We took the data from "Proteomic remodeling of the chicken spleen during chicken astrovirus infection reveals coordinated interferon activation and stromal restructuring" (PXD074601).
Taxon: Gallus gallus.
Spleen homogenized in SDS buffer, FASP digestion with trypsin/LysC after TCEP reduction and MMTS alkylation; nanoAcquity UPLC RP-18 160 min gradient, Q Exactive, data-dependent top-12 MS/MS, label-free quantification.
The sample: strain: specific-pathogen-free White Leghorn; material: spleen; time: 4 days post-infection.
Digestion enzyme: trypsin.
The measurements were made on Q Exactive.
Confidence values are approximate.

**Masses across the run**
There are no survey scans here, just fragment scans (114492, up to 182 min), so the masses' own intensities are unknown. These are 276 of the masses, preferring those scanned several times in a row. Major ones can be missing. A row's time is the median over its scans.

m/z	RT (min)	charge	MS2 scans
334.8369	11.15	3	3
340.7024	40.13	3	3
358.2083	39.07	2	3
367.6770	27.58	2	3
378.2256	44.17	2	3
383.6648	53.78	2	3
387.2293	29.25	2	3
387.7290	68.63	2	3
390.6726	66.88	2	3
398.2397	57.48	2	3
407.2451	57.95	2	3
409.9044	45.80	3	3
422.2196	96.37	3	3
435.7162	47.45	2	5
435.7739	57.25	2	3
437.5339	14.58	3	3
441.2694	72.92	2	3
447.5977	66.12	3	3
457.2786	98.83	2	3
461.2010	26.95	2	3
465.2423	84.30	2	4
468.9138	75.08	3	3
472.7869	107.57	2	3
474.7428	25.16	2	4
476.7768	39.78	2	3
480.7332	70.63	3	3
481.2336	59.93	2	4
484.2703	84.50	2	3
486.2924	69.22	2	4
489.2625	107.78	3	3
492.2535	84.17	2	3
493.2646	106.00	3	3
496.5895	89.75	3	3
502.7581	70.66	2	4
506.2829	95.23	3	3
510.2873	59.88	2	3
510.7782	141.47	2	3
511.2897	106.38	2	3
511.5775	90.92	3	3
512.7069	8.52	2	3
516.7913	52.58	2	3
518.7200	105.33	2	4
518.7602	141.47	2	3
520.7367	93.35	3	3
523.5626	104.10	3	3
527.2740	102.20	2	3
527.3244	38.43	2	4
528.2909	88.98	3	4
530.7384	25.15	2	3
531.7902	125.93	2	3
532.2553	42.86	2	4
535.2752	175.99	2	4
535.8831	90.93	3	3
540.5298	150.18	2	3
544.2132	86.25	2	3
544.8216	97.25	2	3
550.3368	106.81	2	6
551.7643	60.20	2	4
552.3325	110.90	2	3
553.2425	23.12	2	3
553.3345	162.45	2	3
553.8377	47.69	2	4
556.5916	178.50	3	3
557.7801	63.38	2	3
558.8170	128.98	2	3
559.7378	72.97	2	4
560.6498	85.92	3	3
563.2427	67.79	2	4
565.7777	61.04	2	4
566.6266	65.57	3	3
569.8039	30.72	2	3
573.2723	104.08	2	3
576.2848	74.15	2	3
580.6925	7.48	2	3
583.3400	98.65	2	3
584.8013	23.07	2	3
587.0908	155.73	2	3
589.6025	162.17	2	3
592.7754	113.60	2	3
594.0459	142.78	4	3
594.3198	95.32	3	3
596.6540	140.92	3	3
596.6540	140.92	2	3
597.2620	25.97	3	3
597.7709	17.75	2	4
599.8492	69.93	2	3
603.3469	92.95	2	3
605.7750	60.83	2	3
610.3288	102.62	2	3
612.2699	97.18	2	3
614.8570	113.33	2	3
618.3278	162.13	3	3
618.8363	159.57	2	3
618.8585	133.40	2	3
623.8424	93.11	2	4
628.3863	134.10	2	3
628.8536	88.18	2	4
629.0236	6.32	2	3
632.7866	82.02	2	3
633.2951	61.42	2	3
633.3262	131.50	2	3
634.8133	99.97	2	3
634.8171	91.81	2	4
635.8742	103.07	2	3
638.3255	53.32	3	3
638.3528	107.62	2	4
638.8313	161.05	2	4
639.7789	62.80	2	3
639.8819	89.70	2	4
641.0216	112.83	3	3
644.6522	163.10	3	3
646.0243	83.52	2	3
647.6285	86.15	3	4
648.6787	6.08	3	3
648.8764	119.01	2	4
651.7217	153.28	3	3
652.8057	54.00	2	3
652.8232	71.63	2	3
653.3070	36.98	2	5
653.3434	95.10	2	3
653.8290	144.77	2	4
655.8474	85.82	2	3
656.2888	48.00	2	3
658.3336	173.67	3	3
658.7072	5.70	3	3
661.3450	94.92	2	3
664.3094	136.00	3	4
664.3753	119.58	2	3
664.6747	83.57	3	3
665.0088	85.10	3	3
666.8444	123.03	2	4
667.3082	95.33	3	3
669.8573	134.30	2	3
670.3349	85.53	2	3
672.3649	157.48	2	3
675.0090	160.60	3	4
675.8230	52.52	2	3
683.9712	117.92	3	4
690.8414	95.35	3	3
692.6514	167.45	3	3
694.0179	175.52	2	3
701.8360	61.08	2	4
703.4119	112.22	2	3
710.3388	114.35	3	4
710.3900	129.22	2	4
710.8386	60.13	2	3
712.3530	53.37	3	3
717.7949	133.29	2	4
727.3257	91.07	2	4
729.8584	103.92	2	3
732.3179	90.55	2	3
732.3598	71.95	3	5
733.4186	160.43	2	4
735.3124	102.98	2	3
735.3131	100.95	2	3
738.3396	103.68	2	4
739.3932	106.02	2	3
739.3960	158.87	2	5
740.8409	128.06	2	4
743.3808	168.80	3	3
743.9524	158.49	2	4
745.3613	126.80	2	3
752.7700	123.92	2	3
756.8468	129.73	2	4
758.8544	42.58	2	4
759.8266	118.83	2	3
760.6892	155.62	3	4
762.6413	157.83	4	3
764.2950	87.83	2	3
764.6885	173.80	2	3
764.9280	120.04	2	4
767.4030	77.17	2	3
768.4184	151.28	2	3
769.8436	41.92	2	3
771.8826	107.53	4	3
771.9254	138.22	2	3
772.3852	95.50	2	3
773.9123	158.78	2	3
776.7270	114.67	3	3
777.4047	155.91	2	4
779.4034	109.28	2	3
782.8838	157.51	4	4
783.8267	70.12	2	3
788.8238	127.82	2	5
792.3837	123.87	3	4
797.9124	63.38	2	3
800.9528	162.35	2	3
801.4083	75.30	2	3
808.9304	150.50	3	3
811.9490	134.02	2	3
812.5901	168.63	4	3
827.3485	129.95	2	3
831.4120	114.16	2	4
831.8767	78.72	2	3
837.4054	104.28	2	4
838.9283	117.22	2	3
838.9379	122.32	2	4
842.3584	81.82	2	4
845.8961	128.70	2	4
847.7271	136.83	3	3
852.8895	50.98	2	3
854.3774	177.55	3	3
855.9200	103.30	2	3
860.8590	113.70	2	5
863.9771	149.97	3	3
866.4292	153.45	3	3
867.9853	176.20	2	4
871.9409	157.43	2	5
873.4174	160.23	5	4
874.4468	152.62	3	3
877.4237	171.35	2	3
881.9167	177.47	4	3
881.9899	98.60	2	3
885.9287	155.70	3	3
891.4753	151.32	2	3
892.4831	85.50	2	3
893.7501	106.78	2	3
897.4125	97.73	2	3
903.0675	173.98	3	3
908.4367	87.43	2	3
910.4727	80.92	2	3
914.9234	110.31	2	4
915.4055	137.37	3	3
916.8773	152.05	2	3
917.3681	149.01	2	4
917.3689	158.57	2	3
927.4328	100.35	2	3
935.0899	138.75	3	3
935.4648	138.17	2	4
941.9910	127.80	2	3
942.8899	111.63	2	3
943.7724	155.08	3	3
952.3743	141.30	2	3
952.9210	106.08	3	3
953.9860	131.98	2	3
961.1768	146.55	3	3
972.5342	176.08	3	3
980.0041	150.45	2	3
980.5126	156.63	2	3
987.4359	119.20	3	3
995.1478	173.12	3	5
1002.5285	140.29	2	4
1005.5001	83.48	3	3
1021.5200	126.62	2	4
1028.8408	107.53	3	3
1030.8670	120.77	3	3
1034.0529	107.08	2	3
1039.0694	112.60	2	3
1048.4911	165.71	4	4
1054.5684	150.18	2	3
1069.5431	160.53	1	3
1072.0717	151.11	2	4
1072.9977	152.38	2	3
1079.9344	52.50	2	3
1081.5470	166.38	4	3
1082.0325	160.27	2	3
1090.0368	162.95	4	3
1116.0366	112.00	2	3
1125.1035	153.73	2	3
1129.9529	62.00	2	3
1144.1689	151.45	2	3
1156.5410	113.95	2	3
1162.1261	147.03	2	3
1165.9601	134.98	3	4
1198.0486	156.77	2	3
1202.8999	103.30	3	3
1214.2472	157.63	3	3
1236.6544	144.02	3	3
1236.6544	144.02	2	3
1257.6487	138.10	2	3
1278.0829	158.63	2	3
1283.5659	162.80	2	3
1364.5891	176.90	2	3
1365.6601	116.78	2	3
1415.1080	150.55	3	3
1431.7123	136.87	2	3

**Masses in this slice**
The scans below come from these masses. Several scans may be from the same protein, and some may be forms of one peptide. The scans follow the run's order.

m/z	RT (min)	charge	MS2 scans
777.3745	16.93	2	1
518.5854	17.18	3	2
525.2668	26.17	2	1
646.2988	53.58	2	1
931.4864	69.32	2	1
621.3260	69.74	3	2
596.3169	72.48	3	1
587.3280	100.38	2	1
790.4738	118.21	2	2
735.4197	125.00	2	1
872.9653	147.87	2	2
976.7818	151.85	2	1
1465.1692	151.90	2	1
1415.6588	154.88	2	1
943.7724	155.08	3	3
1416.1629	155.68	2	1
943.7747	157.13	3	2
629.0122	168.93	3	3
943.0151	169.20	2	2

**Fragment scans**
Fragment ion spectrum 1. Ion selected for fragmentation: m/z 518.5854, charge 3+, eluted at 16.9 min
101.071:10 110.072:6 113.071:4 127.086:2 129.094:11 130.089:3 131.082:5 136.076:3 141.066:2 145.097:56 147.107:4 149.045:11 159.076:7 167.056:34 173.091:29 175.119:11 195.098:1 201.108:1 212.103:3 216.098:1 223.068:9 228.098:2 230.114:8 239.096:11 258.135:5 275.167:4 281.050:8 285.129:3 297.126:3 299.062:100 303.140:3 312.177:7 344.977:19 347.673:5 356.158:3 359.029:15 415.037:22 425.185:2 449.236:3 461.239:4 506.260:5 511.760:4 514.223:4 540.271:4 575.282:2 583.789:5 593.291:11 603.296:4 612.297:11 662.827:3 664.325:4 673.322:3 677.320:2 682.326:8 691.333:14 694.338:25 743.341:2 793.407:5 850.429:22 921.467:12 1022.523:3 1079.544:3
Fragment assignments: 175.119 [y1 +R]; 312.177 [y2 +H]; 449.236 [y3 +H]; 506.260 [y4 +G]; 593.291 [y5 +S]; 694.338 [y6 +T]; 347.673 [y6^2]; 793.407 [y7 +V]; 850.429 [y8 +G]; 921.467 [y9 +A]; 461.239 [y9^2]; 1022.523 [y10 +T]; 511.760 [y10^2]; 1079.544 [y11 +G]; 540.271 [y11^2]; 583.789 [y12^2 +S]; 612.297 [y13^2 +G]; 662.827 [y14^2 +T]; 691.333 [y15^2 +G]; 173.091 [b2 +TA]; 230.114 [b3 +G]; 575.282 [y5-18]; 603.296 [y13-18^2]; 682.326 [y15-18^2]; 212.103 [b3-18]; 514.223 [b7-18]; 145.097 [a2]; 131.082 [internal-GT-28]; 141.066 [internal-GT-18]; 159.076 [internal-GT]; 216.098 [internal-GTG]; 110.072 [imm. H]
Candidate sequences: {"TAGTGSGTAGVTSGHHR": 0.99}
Source protein: General transcription factor IIE subunit 1 (GTF2E1, A0A8V0ZVP5)

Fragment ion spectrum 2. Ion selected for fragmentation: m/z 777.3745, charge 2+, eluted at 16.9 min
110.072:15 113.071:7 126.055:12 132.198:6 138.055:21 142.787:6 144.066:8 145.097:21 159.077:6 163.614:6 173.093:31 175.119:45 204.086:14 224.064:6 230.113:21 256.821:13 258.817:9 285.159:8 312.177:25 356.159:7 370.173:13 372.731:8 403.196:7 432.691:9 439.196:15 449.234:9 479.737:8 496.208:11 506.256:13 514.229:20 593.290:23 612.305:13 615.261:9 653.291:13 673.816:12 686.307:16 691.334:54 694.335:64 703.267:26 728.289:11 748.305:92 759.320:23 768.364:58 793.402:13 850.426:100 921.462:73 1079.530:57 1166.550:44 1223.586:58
The same neutral mass as scan 1, in a different charge state and at about the same time. Recurring here: scan 1's y4, y5, y6, y7, y8, y9, y11 and y15^2.
Fragment assignments: 175.119 [y1 +R]; 312.177 [y2 +H]; 449.234 [y3 +H]; 506.256 [y4 +G]; 593.290 [y5 +S]; 694.335 [y6 +T]; 793.402 [y7 +V]; 850.426 [y8 +G]; 921.462 [y9 +A]; 1079.530 [y11 +GT]; 1166.550 [y12 +S]; 1223.586 [y13 +G]; 691.334 [y15^2 +GT]; 173.093 [b2 +TA]; 230.113 [b3 +G]; 370.173 [b5-18]; 514.229 [b7-18]; 686.307 [b9-18]; 145.097 [a2]; 768.364 [prec-18^2]; 159.077 [internal-GT]; 110.072 [imm. H]
Candidate sequences: {"TAGTGSGTAGVTSGHHR": 0.99}
Source protein: General transcription factor IIE subunit 1 (GTF2E1, A0A8V0ZVP5)

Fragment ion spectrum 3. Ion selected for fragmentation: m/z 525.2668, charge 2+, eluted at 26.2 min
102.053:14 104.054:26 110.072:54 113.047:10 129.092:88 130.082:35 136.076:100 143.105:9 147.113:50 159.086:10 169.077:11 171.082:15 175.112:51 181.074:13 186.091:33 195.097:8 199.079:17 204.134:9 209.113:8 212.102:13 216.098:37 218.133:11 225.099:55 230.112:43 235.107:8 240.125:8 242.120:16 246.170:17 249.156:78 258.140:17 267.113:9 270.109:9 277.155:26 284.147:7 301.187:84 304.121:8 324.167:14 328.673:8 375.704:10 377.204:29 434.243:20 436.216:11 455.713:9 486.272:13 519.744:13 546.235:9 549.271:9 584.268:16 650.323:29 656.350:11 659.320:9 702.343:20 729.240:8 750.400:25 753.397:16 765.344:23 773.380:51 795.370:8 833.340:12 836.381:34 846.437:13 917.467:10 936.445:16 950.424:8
Fragment assignments: 147.113 [y1 +K]; 204.134 [y2 +G]; 301.187 [y3 +P]; 486.272 [y5 +GQ]; 702.343 [y7 +SE]; 773.380 [y8 +A]; 936.445 [y9 +Y]; 277.155 [b2 +LY]; 136.076 [imm. Y]
Candidate sequences: {"LYASEGQPGK": 0.99}
Source protein: C11orf54 homolog (C11orf54, A0A8V0Y7M7)

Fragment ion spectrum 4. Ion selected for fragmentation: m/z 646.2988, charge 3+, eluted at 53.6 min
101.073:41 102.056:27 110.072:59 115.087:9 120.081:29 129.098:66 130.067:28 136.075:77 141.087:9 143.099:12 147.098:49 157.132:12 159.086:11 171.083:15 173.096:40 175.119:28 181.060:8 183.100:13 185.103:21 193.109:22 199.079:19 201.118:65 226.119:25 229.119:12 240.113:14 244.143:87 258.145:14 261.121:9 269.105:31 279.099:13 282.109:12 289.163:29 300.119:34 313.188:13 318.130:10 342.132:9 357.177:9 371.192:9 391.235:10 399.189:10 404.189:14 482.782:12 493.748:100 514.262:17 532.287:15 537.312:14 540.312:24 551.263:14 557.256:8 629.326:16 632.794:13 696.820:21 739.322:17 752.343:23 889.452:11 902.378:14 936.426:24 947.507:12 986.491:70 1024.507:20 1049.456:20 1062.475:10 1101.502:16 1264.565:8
Fragment assignments: 175.119 [y1 +R]; 289.163 [y3 +GG]; 404.189 [y4 +D]; 532.287 [y5 +K]; 986.491 [y9]; 493.748 [y9^2]; 551.263 [y10^2 +D]; 632.794 [y11^2 +Y]; 696.820 [y13^2 +GA]; 318.130 [b3 +EST]; 752.343 [y14-17^2]; 300.119 [b3-18]; 399.189 [b4-18]; 102.056 [a1]; 342.132 [internal-PDE]; 136.075 [imm. Y]
Candidate sequences: {"ESTVQGAYDPDEIKDGGR": 0.99}
Source protein: General transcription factor IIE subunit 1 (GTF2E1, A0A8V0ZVP5)

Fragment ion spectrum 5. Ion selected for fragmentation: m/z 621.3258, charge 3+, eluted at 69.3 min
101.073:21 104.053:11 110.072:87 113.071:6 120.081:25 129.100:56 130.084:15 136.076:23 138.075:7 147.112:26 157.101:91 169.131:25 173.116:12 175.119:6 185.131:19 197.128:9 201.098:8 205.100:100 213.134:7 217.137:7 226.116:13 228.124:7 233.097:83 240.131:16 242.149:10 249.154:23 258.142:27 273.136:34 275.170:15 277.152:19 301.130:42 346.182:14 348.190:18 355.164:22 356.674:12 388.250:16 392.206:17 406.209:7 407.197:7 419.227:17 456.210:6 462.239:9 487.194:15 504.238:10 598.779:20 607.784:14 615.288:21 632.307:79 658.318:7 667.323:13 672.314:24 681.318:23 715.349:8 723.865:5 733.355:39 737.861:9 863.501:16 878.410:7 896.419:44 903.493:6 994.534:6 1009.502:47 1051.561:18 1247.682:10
Fragment assignments: 147.112 [y1 +K]; 275.170 [y2 +Q]; 863.501 [y8]; 994.534 [y9 +M]; 1051.561 [y10 +G]; 1247.682 [y12 +PV]; 301.130 [b2 +HY]; 487.194 [b4 +GE]; 615.288 [b5 +K]; 356.674 [b6^2 +P]; 406.209 [b7^2 +V]; 607.784 [b12^2]; 681.318 [b13^2 +F]; 737.861 [b14^2 +I]; 130.084 [y1-17]; 258.142 [y2-17]; 598.779 [b12-18^2]; 672.314 [b13-18^2]; 273.136 [a2]; 419.227 [internal-GTFI]; 104.053 [imm. M]; 110.072 [imm. H]; 120.081 [imm. F]; 136.076 [imm. Y]
Candidate sequences: {"HYGEKPVGMGGTFIIQK": 0.99}
Source protein: C11orf54 homolog (C11orf54, A0A8V0Y7M7)
Probably co-isolated: TMLYTPQEMK/2 at m/z 621.30, with 233.097 [b2]; 346.182 [b3]; 407.197 [y3]; 632.307 [y5]; 733.355 [y6]; 896.419 [y7]; 1009.502 [y8]

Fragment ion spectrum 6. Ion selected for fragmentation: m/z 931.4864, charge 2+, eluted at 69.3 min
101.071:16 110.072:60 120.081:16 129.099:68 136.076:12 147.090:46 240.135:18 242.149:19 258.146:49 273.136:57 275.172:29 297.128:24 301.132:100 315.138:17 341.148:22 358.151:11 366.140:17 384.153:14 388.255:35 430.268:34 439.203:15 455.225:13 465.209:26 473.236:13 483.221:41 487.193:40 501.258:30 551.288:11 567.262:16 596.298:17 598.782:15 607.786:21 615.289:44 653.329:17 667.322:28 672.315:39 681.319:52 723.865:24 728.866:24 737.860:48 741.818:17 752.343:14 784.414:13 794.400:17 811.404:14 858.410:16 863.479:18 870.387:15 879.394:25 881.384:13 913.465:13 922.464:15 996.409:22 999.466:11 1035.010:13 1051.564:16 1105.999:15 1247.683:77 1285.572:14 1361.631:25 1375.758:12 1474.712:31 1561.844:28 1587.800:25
The same neutral mass as scan 5, in a different charge state and at about the same time. The peaks in common include scan 5's b4, b5, b12^2, b13^2, b14^2, y2, y10 and y12.
Fragment assignments: 275.172 [y2 +QK]; 388.255 [y3 +I]; 1051.564 [y10]; 1247.683 [y12 +PV]; 1561.844 [y15 +GEK]; 301.132 [b2 +HY]; 358.151 [b3 +G]; 487.193 [b4 +E]; 615.289 [b5 +K]; 811.404 [b7 +PV]; 999.466 [b9 +GM]; 607.786 [b12^2 +GGT]; 1361.631 [b13 +F]; 681.319 [b13^2]; 1474.712 [b14 +I]; 737.860 [b14^2]; 1587.800 [b15 +I]; 794.400 [b15^2]; 258.146 [y2-17]; 598.782 [b12-18^2]; 672.315 [b13-18^2]; 273.136 [a2]; 242.149 [internal-IQ]; 101.071 [imm. Q]; 110.072 [imm. H]; 120.081 [imm. F]; 136.076 [imm. Y]
Candidate sequences: {"HYGEKPVGMGGTFIIQK": 0.99}
Source protein: C11orf54 homolog (C11orf54, A0A8V0Y7M7)

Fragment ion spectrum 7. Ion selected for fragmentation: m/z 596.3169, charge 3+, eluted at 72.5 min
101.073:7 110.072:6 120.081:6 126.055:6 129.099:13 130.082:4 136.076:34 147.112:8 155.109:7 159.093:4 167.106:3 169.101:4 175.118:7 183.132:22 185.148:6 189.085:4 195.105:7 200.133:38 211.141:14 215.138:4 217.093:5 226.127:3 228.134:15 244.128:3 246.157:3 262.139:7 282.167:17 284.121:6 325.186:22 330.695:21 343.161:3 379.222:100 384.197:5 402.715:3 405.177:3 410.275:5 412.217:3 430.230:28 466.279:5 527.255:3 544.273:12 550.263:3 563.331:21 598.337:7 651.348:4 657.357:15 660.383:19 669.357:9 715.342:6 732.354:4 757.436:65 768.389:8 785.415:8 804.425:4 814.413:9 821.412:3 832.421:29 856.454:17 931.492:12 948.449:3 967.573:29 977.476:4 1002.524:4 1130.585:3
Fragment assignments: 147.112 [y1 +K]; 262.139 [y2 +D]; 430.230 [y4 +PA]; 544.273 [y5 +N]; 657.357 [y6 +I]; 785.415 [y7 +Q]; 856.454 [y8 +A]; 410.275 [b4]; 669.357 [b7 +N[Deamidated]GS]; 832.421 [b8 +Y]; 931.492 [b9 +V]; 1002.524 [b10 +A]; 1130.585 [b11 +Q]; 244.128 [y2-18]; 412.217 [y4-18]; 768.389 [y7-17]; 821.412 [y16-17^2]; 651.348 [b7-18]; 814.413 [b8-18]; 804.425 [a8]; 325.186 [internal-INP]; 136.076 [imm. Y]
Candidate sequences: {"KPAIN[Deamidated]GSYVAQINPADK": 0.95}
Source protein: C11orf54 homolog (C11orf54, A0A8V0Y7M7)

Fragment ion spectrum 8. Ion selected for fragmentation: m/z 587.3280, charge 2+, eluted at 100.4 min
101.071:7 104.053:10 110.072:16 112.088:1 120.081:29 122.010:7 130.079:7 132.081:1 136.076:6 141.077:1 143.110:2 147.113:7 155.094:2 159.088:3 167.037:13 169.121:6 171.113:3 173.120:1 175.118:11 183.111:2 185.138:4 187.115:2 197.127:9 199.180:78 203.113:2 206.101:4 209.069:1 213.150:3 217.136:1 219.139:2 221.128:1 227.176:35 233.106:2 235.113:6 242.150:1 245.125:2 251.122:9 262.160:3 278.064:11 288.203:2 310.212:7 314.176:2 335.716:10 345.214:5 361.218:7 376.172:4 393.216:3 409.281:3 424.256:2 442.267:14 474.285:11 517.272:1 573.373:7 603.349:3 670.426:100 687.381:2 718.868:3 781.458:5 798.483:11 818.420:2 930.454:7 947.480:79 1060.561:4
Fragment assignments: 175.118 [y1 +R]; 361.218 [y3 +VS]; 573.373 [y5 +VI]; 670.426 [y6 +P]; 335.716 [y6^2]; 798.483 [y7 +Q]; 947.480 [y8 +C[Methylthio]]; 1060.561 [y9 +I]; 227.176 [b2 +LI]; 376.172 [b3 +C[Methylthio]]; 245.125 [y2-17]; 781.458 [y7-17]; 930.454 [y8-17]; 199.180 [a2]; 197.127 [internal-PV]; 278.064 [internal-C[Methylthio]Q]; 310.212 [internal-PVI]; 409.281 [internal-PVIV]; 101.071 [imm. Q]; 112.088 [imm. R-17]
Candidate sequences: {"LIC[Methylthio]QPVIVSR": 0.99}
Source protein: C11orf54 homolog (C11orf54, A0A8V0Y7M7)

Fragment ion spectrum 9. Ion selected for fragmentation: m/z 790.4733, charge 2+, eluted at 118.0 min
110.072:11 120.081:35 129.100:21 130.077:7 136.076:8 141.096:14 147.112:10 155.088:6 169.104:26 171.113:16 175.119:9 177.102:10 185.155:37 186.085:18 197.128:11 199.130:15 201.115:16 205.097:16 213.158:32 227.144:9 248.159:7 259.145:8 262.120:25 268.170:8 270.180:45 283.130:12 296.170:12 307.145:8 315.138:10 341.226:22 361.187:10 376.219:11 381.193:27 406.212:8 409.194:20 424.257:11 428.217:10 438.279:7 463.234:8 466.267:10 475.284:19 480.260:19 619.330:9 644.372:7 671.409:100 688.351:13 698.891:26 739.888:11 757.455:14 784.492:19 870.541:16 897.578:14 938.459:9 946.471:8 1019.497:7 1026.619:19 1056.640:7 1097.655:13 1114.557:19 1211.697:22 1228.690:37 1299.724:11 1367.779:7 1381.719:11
Fragment assignments: 147.112 [y1 +K]; 248.159 [y2 +T]; 376.219 [y3 +Q]; 475.284 [y4 +V]; 671.409 [y6 +PV]; 784.492 [y7 +I]; 897.578 [y8 +L]; 1026.619 [y9 +E]; 1097.655 [y10 +A]; 1211.697 [y11 +N]; 1367.779 [y13 +GV]; 213.158 [b2 +VL]; 270.180 [b3 +G]; 466.267 [b5-17]; 424.257 [internal-PVVQ]
Candidate sequences: {"VLGVNAELIPVVQTK": 0.99}
Source protein: C11orf54 homolog (C11orf54, A0A8V0Y7M7)

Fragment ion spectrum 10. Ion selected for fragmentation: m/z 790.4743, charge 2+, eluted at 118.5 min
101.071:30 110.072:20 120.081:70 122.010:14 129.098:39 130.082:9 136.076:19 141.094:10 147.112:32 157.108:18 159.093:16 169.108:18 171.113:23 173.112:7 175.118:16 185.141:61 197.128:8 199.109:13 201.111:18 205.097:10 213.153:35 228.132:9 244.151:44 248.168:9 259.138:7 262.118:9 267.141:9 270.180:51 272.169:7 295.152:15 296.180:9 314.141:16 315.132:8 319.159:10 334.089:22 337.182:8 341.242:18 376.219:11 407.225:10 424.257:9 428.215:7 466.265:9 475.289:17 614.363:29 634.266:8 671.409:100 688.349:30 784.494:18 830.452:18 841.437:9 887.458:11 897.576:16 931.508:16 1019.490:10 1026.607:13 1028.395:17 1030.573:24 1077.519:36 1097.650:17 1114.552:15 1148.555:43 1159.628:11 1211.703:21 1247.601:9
The same precursor as scan 9. The peaks in common include that scan's y3, y4, y6, y7, y8, y9, y10 and y11.
Fragment assignments: 147.112 [y1 +K]; 376.219 [y3 +QT]; 475.289 [y4 +V]; 671.409 [y6 +PV]; 784.494 [y7 +I]; 897.576 [y8 +L]; 1026.607 [y9 +E]; 1097.650 [y10 +A]; 1211.703 [y11 +N]; 270.180 [b3 +VLG]; 466.265 [b5-17]; 315.132 [internal-NAE]; 424.257 [internal-PVVQ]; 428.215 [internal-NAEL]; 101.071 [imm. Q]
Candidate sequences: {"VLGVNAELIPVVQTK": 0.99}
Source protein: C11orf54 homolog (C11orf54, A0A8V0Y7M7)

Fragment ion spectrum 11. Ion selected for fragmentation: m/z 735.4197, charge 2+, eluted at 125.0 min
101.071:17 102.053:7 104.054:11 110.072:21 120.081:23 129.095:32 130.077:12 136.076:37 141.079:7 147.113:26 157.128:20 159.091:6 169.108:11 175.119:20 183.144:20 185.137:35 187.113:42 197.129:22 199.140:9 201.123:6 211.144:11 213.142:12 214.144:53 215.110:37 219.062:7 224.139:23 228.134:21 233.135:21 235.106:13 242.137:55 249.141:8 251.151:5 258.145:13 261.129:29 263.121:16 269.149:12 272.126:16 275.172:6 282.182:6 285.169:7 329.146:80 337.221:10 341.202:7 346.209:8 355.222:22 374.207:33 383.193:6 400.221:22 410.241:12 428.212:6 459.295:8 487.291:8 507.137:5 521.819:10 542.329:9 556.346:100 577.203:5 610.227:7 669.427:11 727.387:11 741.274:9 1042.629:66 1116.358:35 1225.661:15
Fragment assignments: 147.113 [y1 +K]; 275.172 [y2 +Q]; 346.209 [y3 +A]; 459.295 [y4 +L]; 556.346 [y5 +P]; 669.427 [y6 +I]; 1042.629 [y9 +PYL]; 521.819 [y9^2]; 272.126 [b3 +DVG]; 329.146 [b4 +G]; 428.212 [b5 +V]; 258.145 [y2-17]; 400.221 [a5]; 282.182 [internal-PLA]; 374.207 [internal-PYL]; 410.241 [internal-PLAQ]; 487.291 [internal-PYLI]; 101.071 [imm. Q]; 136.076 [imm. Y]
Candidate sequences: {"DVGGVPYLIPLAQK": 0.99}
Source protein: C11orf54 homolog (C11orf54, A0A8V0Y7M7)

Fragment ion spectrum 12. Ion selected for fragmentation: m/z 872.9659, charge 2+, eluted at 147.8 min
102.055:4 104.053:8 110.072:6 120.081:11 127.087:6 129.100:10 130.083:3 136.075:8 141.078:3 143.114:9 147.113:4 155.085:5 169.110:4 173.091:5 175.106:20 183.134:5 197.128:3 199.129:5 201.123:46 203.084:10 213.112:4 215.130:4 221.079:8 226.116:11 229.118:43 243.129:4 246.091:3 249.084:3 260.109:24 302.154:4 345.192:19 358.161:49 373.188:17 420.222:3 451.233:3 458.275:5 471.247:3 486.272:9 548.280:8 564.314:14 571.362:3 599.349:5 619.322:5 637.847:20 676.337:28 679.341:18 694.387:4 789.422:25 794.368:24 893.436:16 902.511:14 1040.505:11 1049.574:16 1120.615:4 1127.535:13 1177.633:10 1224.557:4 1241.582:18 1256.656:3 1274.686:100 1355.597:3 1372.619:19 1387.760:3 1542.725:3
Fragment assignments: 420.222 [y4]; 548.280 [y6 +GA]; 619.322 [y7 +A]; 676.337 [y8 +G]; 789.422 [y9 +L]; 902.511 [y10 +I]; 1049.574 [y11 +F]; 1120.615 [y12 +A]; 1177.633 [y13 +G]; 1274.686 [y14 +P]; 637.847 [y14^2]; 1387.760 [y15 +L]; 694.387 [y15^2]; 229.118 [b2 +DI]; 358.161 [b3 +E]; 471.247 [b4 +L]; 201.123 [a2]; 373.188 [internal-PGAF]; 486.272 [internal-PGAFI]; 102.055 [imm. E]; 120.081 [imm. F]
Candidate sequences: {"DIELPGAFILGAGAASSR": 0.99}
Source protein: C11orf54 homolog (C11orf54, A0A8V0Y7M7)

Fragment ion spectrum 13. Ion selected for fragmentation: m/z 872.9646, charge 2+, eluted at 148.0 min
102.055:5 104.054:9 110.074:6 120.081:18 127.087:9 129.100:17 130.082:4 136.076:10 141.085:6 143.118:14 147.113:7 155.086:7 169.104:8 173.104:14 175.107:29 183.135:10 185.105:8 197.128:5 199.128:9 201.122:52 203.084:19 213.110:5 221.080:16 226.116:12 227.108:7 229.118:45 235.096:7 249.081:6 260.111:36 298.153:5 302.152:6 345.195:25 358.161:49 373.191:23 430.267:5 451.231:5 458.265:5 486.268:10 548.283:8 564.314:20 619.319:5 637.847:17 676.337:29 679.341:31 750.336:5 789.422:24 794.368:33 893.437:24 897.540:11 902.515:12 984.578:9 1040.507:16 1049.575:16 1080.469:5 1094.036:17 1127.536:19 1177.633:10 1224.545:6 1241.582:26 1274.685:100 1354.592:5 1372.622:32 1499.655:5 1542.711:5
Same precursor as scan 12 and at about the same time. Shared peaks include that scan's y6, y7, y8, y9, y11, y13, y14 and y14^2.
Fragment assignments: 548.283 [y6]; 619.319 [y7 +A]; 676.337 [y8 +G]; 789.422 [y9 +L]; 1049.575 [y11 +FI]; 1177.633 [y13 +GA]; 1274.685 [y14 +P]; 637.847 [y14^2]; 229.118 [b2 +DI]; 358.161 [b3 +E]; 201.122 [a2]; 486.268 [internal-PGAFI]; 102.055 [imm. E]; 120.081 [imm. F]
Candidate sequences: {"DIELPGAFILGAGAASSR": 0.99}
Source protein: C11orf54 homolog (C11orf54, A0A8V0Y7M7)

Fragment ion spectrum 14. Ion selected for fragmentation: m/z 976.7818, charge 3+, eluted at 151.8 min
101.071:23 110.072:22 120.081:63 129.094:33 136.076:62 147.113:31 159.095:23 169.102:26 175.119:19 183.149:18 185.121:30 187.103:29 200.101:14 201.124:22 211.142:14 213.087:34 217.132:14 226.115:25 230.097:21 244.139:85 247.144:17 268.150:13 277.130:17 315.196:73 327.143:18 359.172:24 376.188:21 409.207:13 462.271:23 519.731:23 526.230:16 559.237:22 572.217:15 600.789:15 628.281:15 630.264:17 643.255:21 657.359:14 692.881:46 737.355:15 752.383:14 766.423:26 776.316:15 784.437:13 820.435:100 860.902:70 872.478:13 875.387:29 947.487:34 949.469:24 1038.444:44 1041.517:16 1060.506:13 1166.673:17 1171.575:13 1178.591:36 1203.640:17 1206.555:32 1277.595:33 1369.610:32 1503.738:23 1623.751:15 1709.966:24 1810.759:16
Fragment assignments: 147.113 [y1 +K]; 462.271 [y4 +FPA]; 820.435 [y7 +PFN]; 949.469 [y8 +E]; 1178.591 [y10 +TQ]; 1503.738 [y13 +PDL]; 752.383 [y13^2]; 776.316 [b7]; 875.387 [b8 +V]; 201.124 [y2-17]; 1060.506 [y9-17]; 630.264 [b6-18]; 359.172 [internal-PFN]; 101.071 [imm. Q]; 120.081 [imm. F]
Candidate sequences: {"ENFADAQVSVVDC[Methylthio]PDLTQEPFNFPAK as its M+1 isotope": 0.90}
Source protein: C11orf54 homolog (C11orf54, A0A8V0Y7M7)

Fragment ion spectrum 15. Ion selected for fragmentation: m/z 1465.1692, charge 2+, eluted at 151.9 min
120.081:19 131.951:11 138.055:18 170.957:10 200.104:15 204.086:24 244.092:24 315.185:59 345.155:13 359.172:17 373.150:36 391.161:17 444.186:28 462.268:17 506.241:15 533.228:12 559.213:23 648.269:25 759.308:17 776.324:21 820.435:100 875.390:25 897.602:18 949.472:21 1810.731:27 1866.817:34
Fragment assignments: 462.268 [y4]; 820.435 [y7 +PFN]; 949.472 [y8 +E]; 1866.817 [y16]; 244.092 [b2 +EN]; 391.161 [b3 +F]; 648.269 [b6 +ADA]; 776.324 [b7 +Q]; 875.390 [b8 +V]; 373.150 [b3-18]; 444.186 [b4-18]; 559.213 [b5-18]; 759.308 [b7-17]; 200.104 [internal-AQ]; 359.172 [internal-PFN]; 506.241 [internal-PFNF]; 120.081 [imm. F]
Candidate sequences: {"ENFADAQVSVVDC[Methylthio]PDLTQEPFNFPAK as its M+2 isotope": 0.90}
Source protein: C11orf54 homolog (C11orf54, A0A8V0Y7M7)

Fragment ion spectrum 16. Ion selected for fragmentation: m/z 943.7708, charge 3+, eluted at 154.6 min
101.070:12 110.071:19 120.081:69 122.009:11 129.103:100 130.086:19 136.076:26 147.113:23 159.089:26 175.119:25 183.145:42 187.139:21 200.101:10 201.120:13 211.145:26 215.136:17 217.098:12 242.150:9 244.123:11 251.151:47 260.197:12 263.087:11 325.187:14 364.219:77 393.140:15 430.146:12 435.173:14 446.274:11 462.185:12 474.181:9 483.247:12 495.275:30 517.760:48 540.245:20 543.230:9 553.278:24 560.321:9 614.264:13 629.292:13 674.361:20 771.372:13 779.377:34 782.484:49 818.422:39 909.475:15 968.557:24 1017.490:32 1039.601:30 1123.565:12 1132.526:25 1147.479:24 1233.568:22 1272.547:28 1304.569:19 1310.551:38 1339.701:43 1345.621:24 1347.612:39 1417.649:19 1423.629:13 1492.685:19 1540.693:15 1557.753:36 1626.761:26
Fragment assignments: 147.113 [y1 +K]; 260.197 [y2 +L]; 446.274 [y3 +W]; 560.321 [y4 +N]; 674.361 [y5 +N]; 1017.490 [y8 +EDV]; 1132.526 [y9 +D]; 1233.568 [y10 +T]; 1347.612 [y11 +N]; 1557.753 [y13 +PL]; 779.377 [y13^2]; 251.151 [b2 +IH]; 495.275 [b4 +IM]; 818.422 [b7 +PPE]; 483.247 [b8^2 +F]; 1123.565 [b10 +SA]; 1272.547 [b11 +C[Methylthio]]; 129.103 [y1-18]; 130.086 [y1-17]; 517.760 [b9-18^2]; 553.278 [b10-18^2]; 211.145 [internal-PL]; 325.187 [internal-PLN]; 474.181 [internal-C[Methylthio]PLN]; 629.292 [internal-PPEFSA]; 110.071 [imm. H]; 120.081 [imm. F]; 159.089 [imm. W]
Candidate sequences: {"IHIMPPEFSAC[Methylthio]PLNTDEDVNNWLK": 0.99}
Source protein: C11orf54 homolog (C11orf54, A0A8V0Y7M7)

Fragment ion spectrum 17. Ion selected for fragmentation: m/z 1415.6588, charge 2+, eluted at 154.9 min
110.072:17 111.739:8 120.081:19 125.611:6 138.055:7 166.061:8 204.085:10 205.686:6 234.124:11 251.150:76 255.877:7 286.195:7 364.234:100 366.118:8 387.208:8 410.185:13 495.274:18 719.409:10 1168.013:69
Fragment assignments: 1168.013 [y20^2]; 251.150 [b2 +IH]; 364.234 [b3 +I]; 495.274 [b4 +M]; 110.072 [imm. H]; 120.081 [imm. F]
Candidate sequences: {"IHIMPPEFSAC[Methylthio]PLNTDEDVNNWLK as its M+1 isotope": 0.60}
Source protein: C11orf54 homolog (C11orf54, A0A8V0Y7M7), if the peptide is right

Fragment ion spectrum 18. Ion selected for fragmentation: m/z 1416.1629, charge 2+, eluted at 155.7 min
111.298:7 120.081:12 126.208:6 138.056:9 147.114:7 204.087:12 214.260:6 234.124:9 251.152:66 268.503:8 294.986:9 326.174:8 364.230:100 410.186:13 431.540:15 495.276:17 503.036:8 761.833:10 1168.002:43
Fragment assignments: 147.114 [y1 +K]; 1168.002 [y20^2]; 251.152 [b2 +IH]; 364.230 [b3 +I]; 495.276 [b4 +M]; 120.081 [imm. F]
Candidate sequences: {"IHIMPPEFSAC[Methylthio]PLNTDEDVNNWLK as its M+2 isotope": 0.60}
Source protein: C11orf54 homolog (C11orf54, A0A8V0Y7M7), if the peptide is right

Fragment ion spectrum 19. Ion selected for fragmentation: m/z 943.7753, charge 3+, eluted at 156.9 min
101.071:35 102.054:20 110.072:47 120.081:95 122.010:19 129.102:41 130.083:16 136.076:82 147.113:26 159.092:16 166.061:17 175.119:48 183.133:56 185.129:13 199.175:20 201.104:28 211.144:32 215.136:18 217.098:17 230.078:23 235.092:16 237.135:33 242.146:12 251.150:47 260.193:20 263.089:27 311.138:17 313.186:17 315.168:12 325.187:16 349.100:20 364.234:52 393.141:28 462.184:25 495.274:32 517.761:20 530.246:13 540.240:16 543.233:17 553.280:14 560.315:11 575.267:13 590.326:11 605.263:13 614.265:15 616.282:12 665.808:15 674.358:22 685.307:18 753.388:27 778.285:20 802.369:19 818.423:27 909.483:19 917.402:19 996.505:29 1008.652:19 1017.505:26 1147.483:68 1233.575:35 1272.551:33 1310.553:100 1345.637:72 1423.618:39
The same precursor as scan 16, but 2 min later. Recurring here: scan 16's b7, b11, y1, y2, y4, y5, y8 and y10.
Fragment assignments: 147.113 [y1 +K]; 260.193 [y2 +L]; 560.315 [y4 +NW]; 674.358 [y5 +N]; 1017.505 [y8 +EDV]; 1233.575 [y10 +TD]; 251.150 [b2 +IH]; 364.234 [b3 +I]; 495.274 [b4 +M]; 818.423 [b7 +PPE]; 1272.551 [b11]; 685.307 [b12^2 +P]; 129.102 [y1-18]; 665.808 [y11-17^2]; 517.761 [b9-18^2]; 553.280 [b10-18^2]; 325.187 [internal-PLN]; 102.054 [imm. E]; 110.072 [imm. H]; 120.081 [imm. F]; 159.092 [imm. W]
Candidate sequences: {"IHIMPPEFSAC[Methylthio]PLNTDEDVNNWLK": 0.99}
Source protein: C11orf54 homolog (C11orf54, A0A8V0Y7M7)

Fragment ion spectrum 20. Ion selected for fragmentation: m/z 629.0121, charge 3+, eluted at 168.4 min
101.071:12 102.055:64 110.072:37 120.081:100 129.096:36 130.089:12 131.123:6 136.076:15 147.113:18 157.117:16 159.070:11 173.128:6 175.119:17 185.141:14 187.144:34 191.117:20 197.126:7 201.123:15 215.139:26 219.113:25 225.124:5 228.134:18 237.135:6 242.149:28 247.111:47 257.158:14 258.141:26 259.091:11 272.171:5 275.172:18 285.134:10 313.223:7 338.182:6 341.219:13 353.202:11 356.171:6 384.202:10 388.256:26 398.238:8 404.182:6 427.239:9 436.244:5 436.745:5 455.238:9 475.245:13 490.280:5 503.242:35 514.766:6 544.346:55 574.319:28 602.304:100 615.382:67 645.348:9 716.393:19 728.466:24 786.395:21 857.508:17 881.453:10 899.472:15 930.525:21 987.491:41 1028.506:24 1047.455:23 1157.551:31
Fragment assignments: 147.113 [y1 +K]; 275.172 [y2 +Q]; 388.256 [y3 +L]; 544.346 [y5 +GV]; 615.382 [y6 +A]; 728.466 [y7 +L]; 857.508 [y8 +E]; 219.113 [b2 +FA]; 503.242 [b4 +FH]; 602.304 [b5 +V]; 786.395 [b7 +PS]; 899.472 [b8 +L]; 514.766 [b9^2 +E]; 1157.551 [b10 +E]; 258.141 [y2-17]; 191.117 [a2]; 338.182 [a3]; 475.245 [a4]; 173.128 [internal-SL-28]; 201.123 [internal-SL]; 228.134 [internal-AGV]; 237.135 [internal-HV]; 242.149 [internal-LQ]; 259.091 [internal-EE]; 285.134 [internal-FH]; 341.219 [internal-VLQ]; 356.171 [internal-AFH]; 384.202 [internal-FHV]; 398.238 [internal-GVLQ]; 455.238 [internal-AFHV]; 101.071 [imm. Q]; 102.055 [imm. E]; 110.072 [imm. H]; 120.081 [imm. F]
Candidate sequences: {"FAFHVPSLEELAGVLQK": 0.99}
Source protein: C11orf54 homolog (C11orf54, A0A8V0Y7M7)

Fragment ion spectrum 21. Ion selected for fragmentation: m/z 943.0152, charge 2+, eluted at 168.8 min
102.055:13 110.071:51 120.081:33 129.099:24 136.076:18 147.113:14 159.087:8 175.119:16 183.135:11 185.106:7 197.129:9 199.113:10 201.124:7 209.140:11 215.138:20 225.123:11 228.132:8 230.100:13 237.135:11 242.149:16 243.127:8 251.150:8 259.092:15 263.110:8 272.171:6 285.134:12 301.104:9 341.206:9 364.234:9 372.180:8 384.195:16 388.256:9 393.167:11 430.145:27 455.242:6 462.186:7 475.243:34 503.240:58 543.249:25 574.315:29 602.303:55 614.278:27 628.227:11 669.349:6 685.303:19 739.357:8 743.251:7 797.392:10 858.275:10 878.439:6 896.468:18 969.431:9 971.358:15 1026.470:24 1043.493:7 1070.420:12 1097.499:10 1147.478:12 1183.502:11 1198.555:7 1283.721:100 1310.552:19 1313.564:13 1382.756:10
Same neutral mass as scan 20, in a different charge state and at about the same time. Shared peaks include that scan's b4, b5, y1 and y3.
Fragment assignments: 147.113 [y1 +K]; 388.256 [y3 +LQ]; 1283.721 [y12]; 503.240 [b4]; 602.303 [b5 +V]; 475.243 [a4]; 574.315 [a5]; 228.132 [internal-AGV]; 242.149 [internal-LAG]; 455.242 [internal-AFHV]; 669.349 [internal-PSLEEL]; 102.055 [imm. E]; 110.071 [imm. H]; 120.081 [imm. F]
Candidate sequences: {"FAFHVPSLEELAGVLQK": 0.90}
Source protein: C11orf54 homolog (C11orf54, A0A8V0Y7M7)

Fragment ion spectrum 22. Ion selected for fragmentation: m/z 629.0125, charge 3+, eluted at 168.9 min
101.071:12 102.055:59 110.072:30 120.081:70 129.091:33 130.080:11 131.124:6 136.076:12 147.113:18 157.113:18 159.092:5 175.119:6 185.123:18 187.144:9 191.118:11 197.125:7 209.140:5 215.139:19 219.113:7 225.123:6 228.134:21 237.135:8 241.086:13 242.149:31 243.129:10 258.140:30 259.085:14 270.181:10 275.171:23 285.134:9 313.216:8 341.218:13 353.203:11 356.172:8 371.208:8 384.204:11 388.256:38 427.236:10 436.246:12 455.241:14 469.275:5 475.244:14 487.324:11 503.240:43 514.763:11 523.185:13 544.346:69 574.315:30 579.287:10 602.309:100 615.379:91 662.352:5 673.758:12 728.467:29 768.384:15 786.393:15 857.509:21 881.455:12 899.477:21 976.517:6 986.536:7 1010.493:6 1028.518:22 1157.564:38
Same neutral mass as scan 21, at another charge and at about the same time. Recurring here: that scan's b4, b5, y1 and y3.
Fragment assignments: 147.113 [y1 +K]; 275.171 [y2 +Q]; 388.256 [y3 +L]; 487.324 [y4 +V]; 544.346 [y5 +G]; 615.379 [y6 +A]; 728.467 [y7 +L]; 857.509 [y8 +E]; 219.113 [b2 +FA]; 503.240 [b4 +FH]; 602.309 [b5 +V]; 786.393 [b7 +PS]; 899.477 [b8 +L]; 1028.518 [b9 +E]; 514.763 [b9^2]; 1157.564 [b10 +E]; 579.287 [b10^2]; 768.384 [b7-18]; 191.118 [a2]; 475.244 [a4]; 574.315 [a5]; 209.140 [internal-HV-28]; 228.134 [internal-AGV]; 237.135 [internal-HV]; 242.149 [internal-LQ]; 270.181 [internal-GVL]; 285.134 [internal-FH]; 341.218 [internal-VLQ]; 356.172 [internal-AFH]; 384.204 [internal-FHV]; 455.241 [internal-AFHV]; 101.071 [imm. Q]; 102.055 [imm. E]; 110.072 [imm. H]; 120.081 [imm. F]
Candidate sequences: {"FAFHVPSLEELAGVLQK": 0.99}
Source protein: C11orf54 homolog (C11orf54, A0A8V0Y7M7)

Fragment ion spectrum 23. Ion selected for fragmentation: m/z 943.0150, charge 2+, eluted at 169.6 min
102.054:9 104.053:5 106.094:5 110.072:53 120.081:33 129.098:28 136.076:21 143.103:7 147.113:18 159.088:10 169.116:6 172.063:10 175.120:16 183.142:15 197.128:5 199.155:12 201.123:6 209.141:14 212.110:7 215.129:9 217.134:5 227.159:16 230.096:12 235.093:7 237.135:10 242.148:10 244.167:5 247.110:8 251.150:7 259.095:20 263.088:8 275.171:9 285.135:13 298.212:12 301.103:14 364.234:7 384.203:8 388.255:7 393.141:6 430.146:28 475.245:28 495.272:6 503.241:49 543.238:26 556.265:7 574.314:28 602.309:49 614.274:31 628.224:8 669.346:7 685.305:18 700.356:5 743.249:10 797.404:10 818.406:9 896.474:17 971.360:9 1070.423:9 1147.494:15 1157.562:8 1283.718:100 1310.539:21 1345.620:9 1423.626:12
Same neutral mass as scan 22, at another charge. Recurring here: that scan's b4, b5, b10, y1, y2 and y3.
Fragment assignments: 147.113 [y1 +K]; 275.171 [y2 +Q]; 388.255 [y3 +L]; 1283.718 [y12]; 503.241 [b4]; 602.309 [b5 +V]; 1157.562 [b10]; 475.245 [a4]; 574.314 [a5]; 242.148 [internal-LAG]; 384.203 [internal-FHV]; 556.265 [internal-PSLEE]; 669.346 [internal-PSLEEL]; 102.054 [imm. E]; 110.072 [imm. H]; 120.081 [imm. F]
Candidate sequences: {"FAFHVPSLEELAGVLQK": 0.90}
Source protein: C11orf54 homolog (C11orf54, A0A8V0Y7M7)

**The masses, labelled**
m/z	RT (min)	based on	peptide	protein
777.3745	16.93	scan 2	TAGTGSGTAGVTSGHHR	GTF2E1
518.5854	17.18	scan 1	TAGTGSGTAGVTSGHHR	GTF2E1
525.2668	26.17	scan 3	LYASEGQPGK	C11orf54
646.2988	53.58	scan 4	ESTVQGAYDPDEIKDGGR	GTF2E1
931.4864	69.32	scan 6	HYGEKPVGMGGTFIIQK	C11orf54
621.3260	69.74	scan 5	HYGEKPVGMGGTFIIQK	C11orf54
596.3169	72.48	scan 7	KPAIN[Deamidated]GSYVAQINPADK	C11orf54
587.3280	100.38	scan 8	LIC[Methylthio]QPVIVSR	C11orf54
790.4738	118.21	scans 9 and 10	VLGVNAELIPVVQTK	C11orf54
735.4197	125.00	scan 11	DVGGVPYLIPLAQK	C11orf54
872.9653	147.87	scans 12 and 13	DIELPGAFILGAGAASSR	C11orf54
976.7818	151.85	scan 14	ENFADAQVSVVDC[Methylthio]PDLTQEPFNFPAK as its M+1 isotope	C11orf54
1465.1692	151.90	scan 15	ENFADAQVSVVDC[Methylthio]PDLTQEPFNFPAK as its M+2 isotope	C11orf54
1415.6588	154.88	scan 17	IHIMPPEFSAC[Methylthio]PLNTDEDVNNWLK as its M+1 isotope (uncertain)	C11orf54, if the peptide is right
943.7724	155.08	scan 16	IHIMPPEFSAC[Methylthio]PLNTDEDVNNWLK	C11orf54
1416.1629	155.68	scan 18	IHIMPPEFSAC[Methylthio]PLNTDEDVNNWLK as its M+2 isotope (uncertain)	C11orf54, if the peptide is right
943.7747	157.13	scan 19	IHIMPPEFSAC[Methylthio]PLNTDEDVNNWLK	C11orf54
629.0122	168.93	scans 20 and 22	FAFHVPSLEELAGVLQK	C11orf54
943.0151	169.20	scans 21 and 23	FAFHVPSLEELAGVLQK	C11orf54

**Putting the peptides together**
- Scans 1, 2 and 4: 2 peptides of General transcription factor IIE subunit 1 (GTF2E1, A0A8V0ZVP5). These scans cover residues 221-237 and 284-301 of its 441 residues.
- Scans 3, 5, 6, 7, 8, 9, 10, 11, 12, 13, 14, 15, 16, 19, 20, 21, 22 and 23: 10 peptides of C11orf54 homolog (C11orf54, A0A8V0Y7M7). These scans cover residues 7-23, 27-52, 62-75, 87-119, 123-139, 161-170, 196-212, 217-240 and 248-257 of its 333 residues. Scans 17 and 18 may belong here too.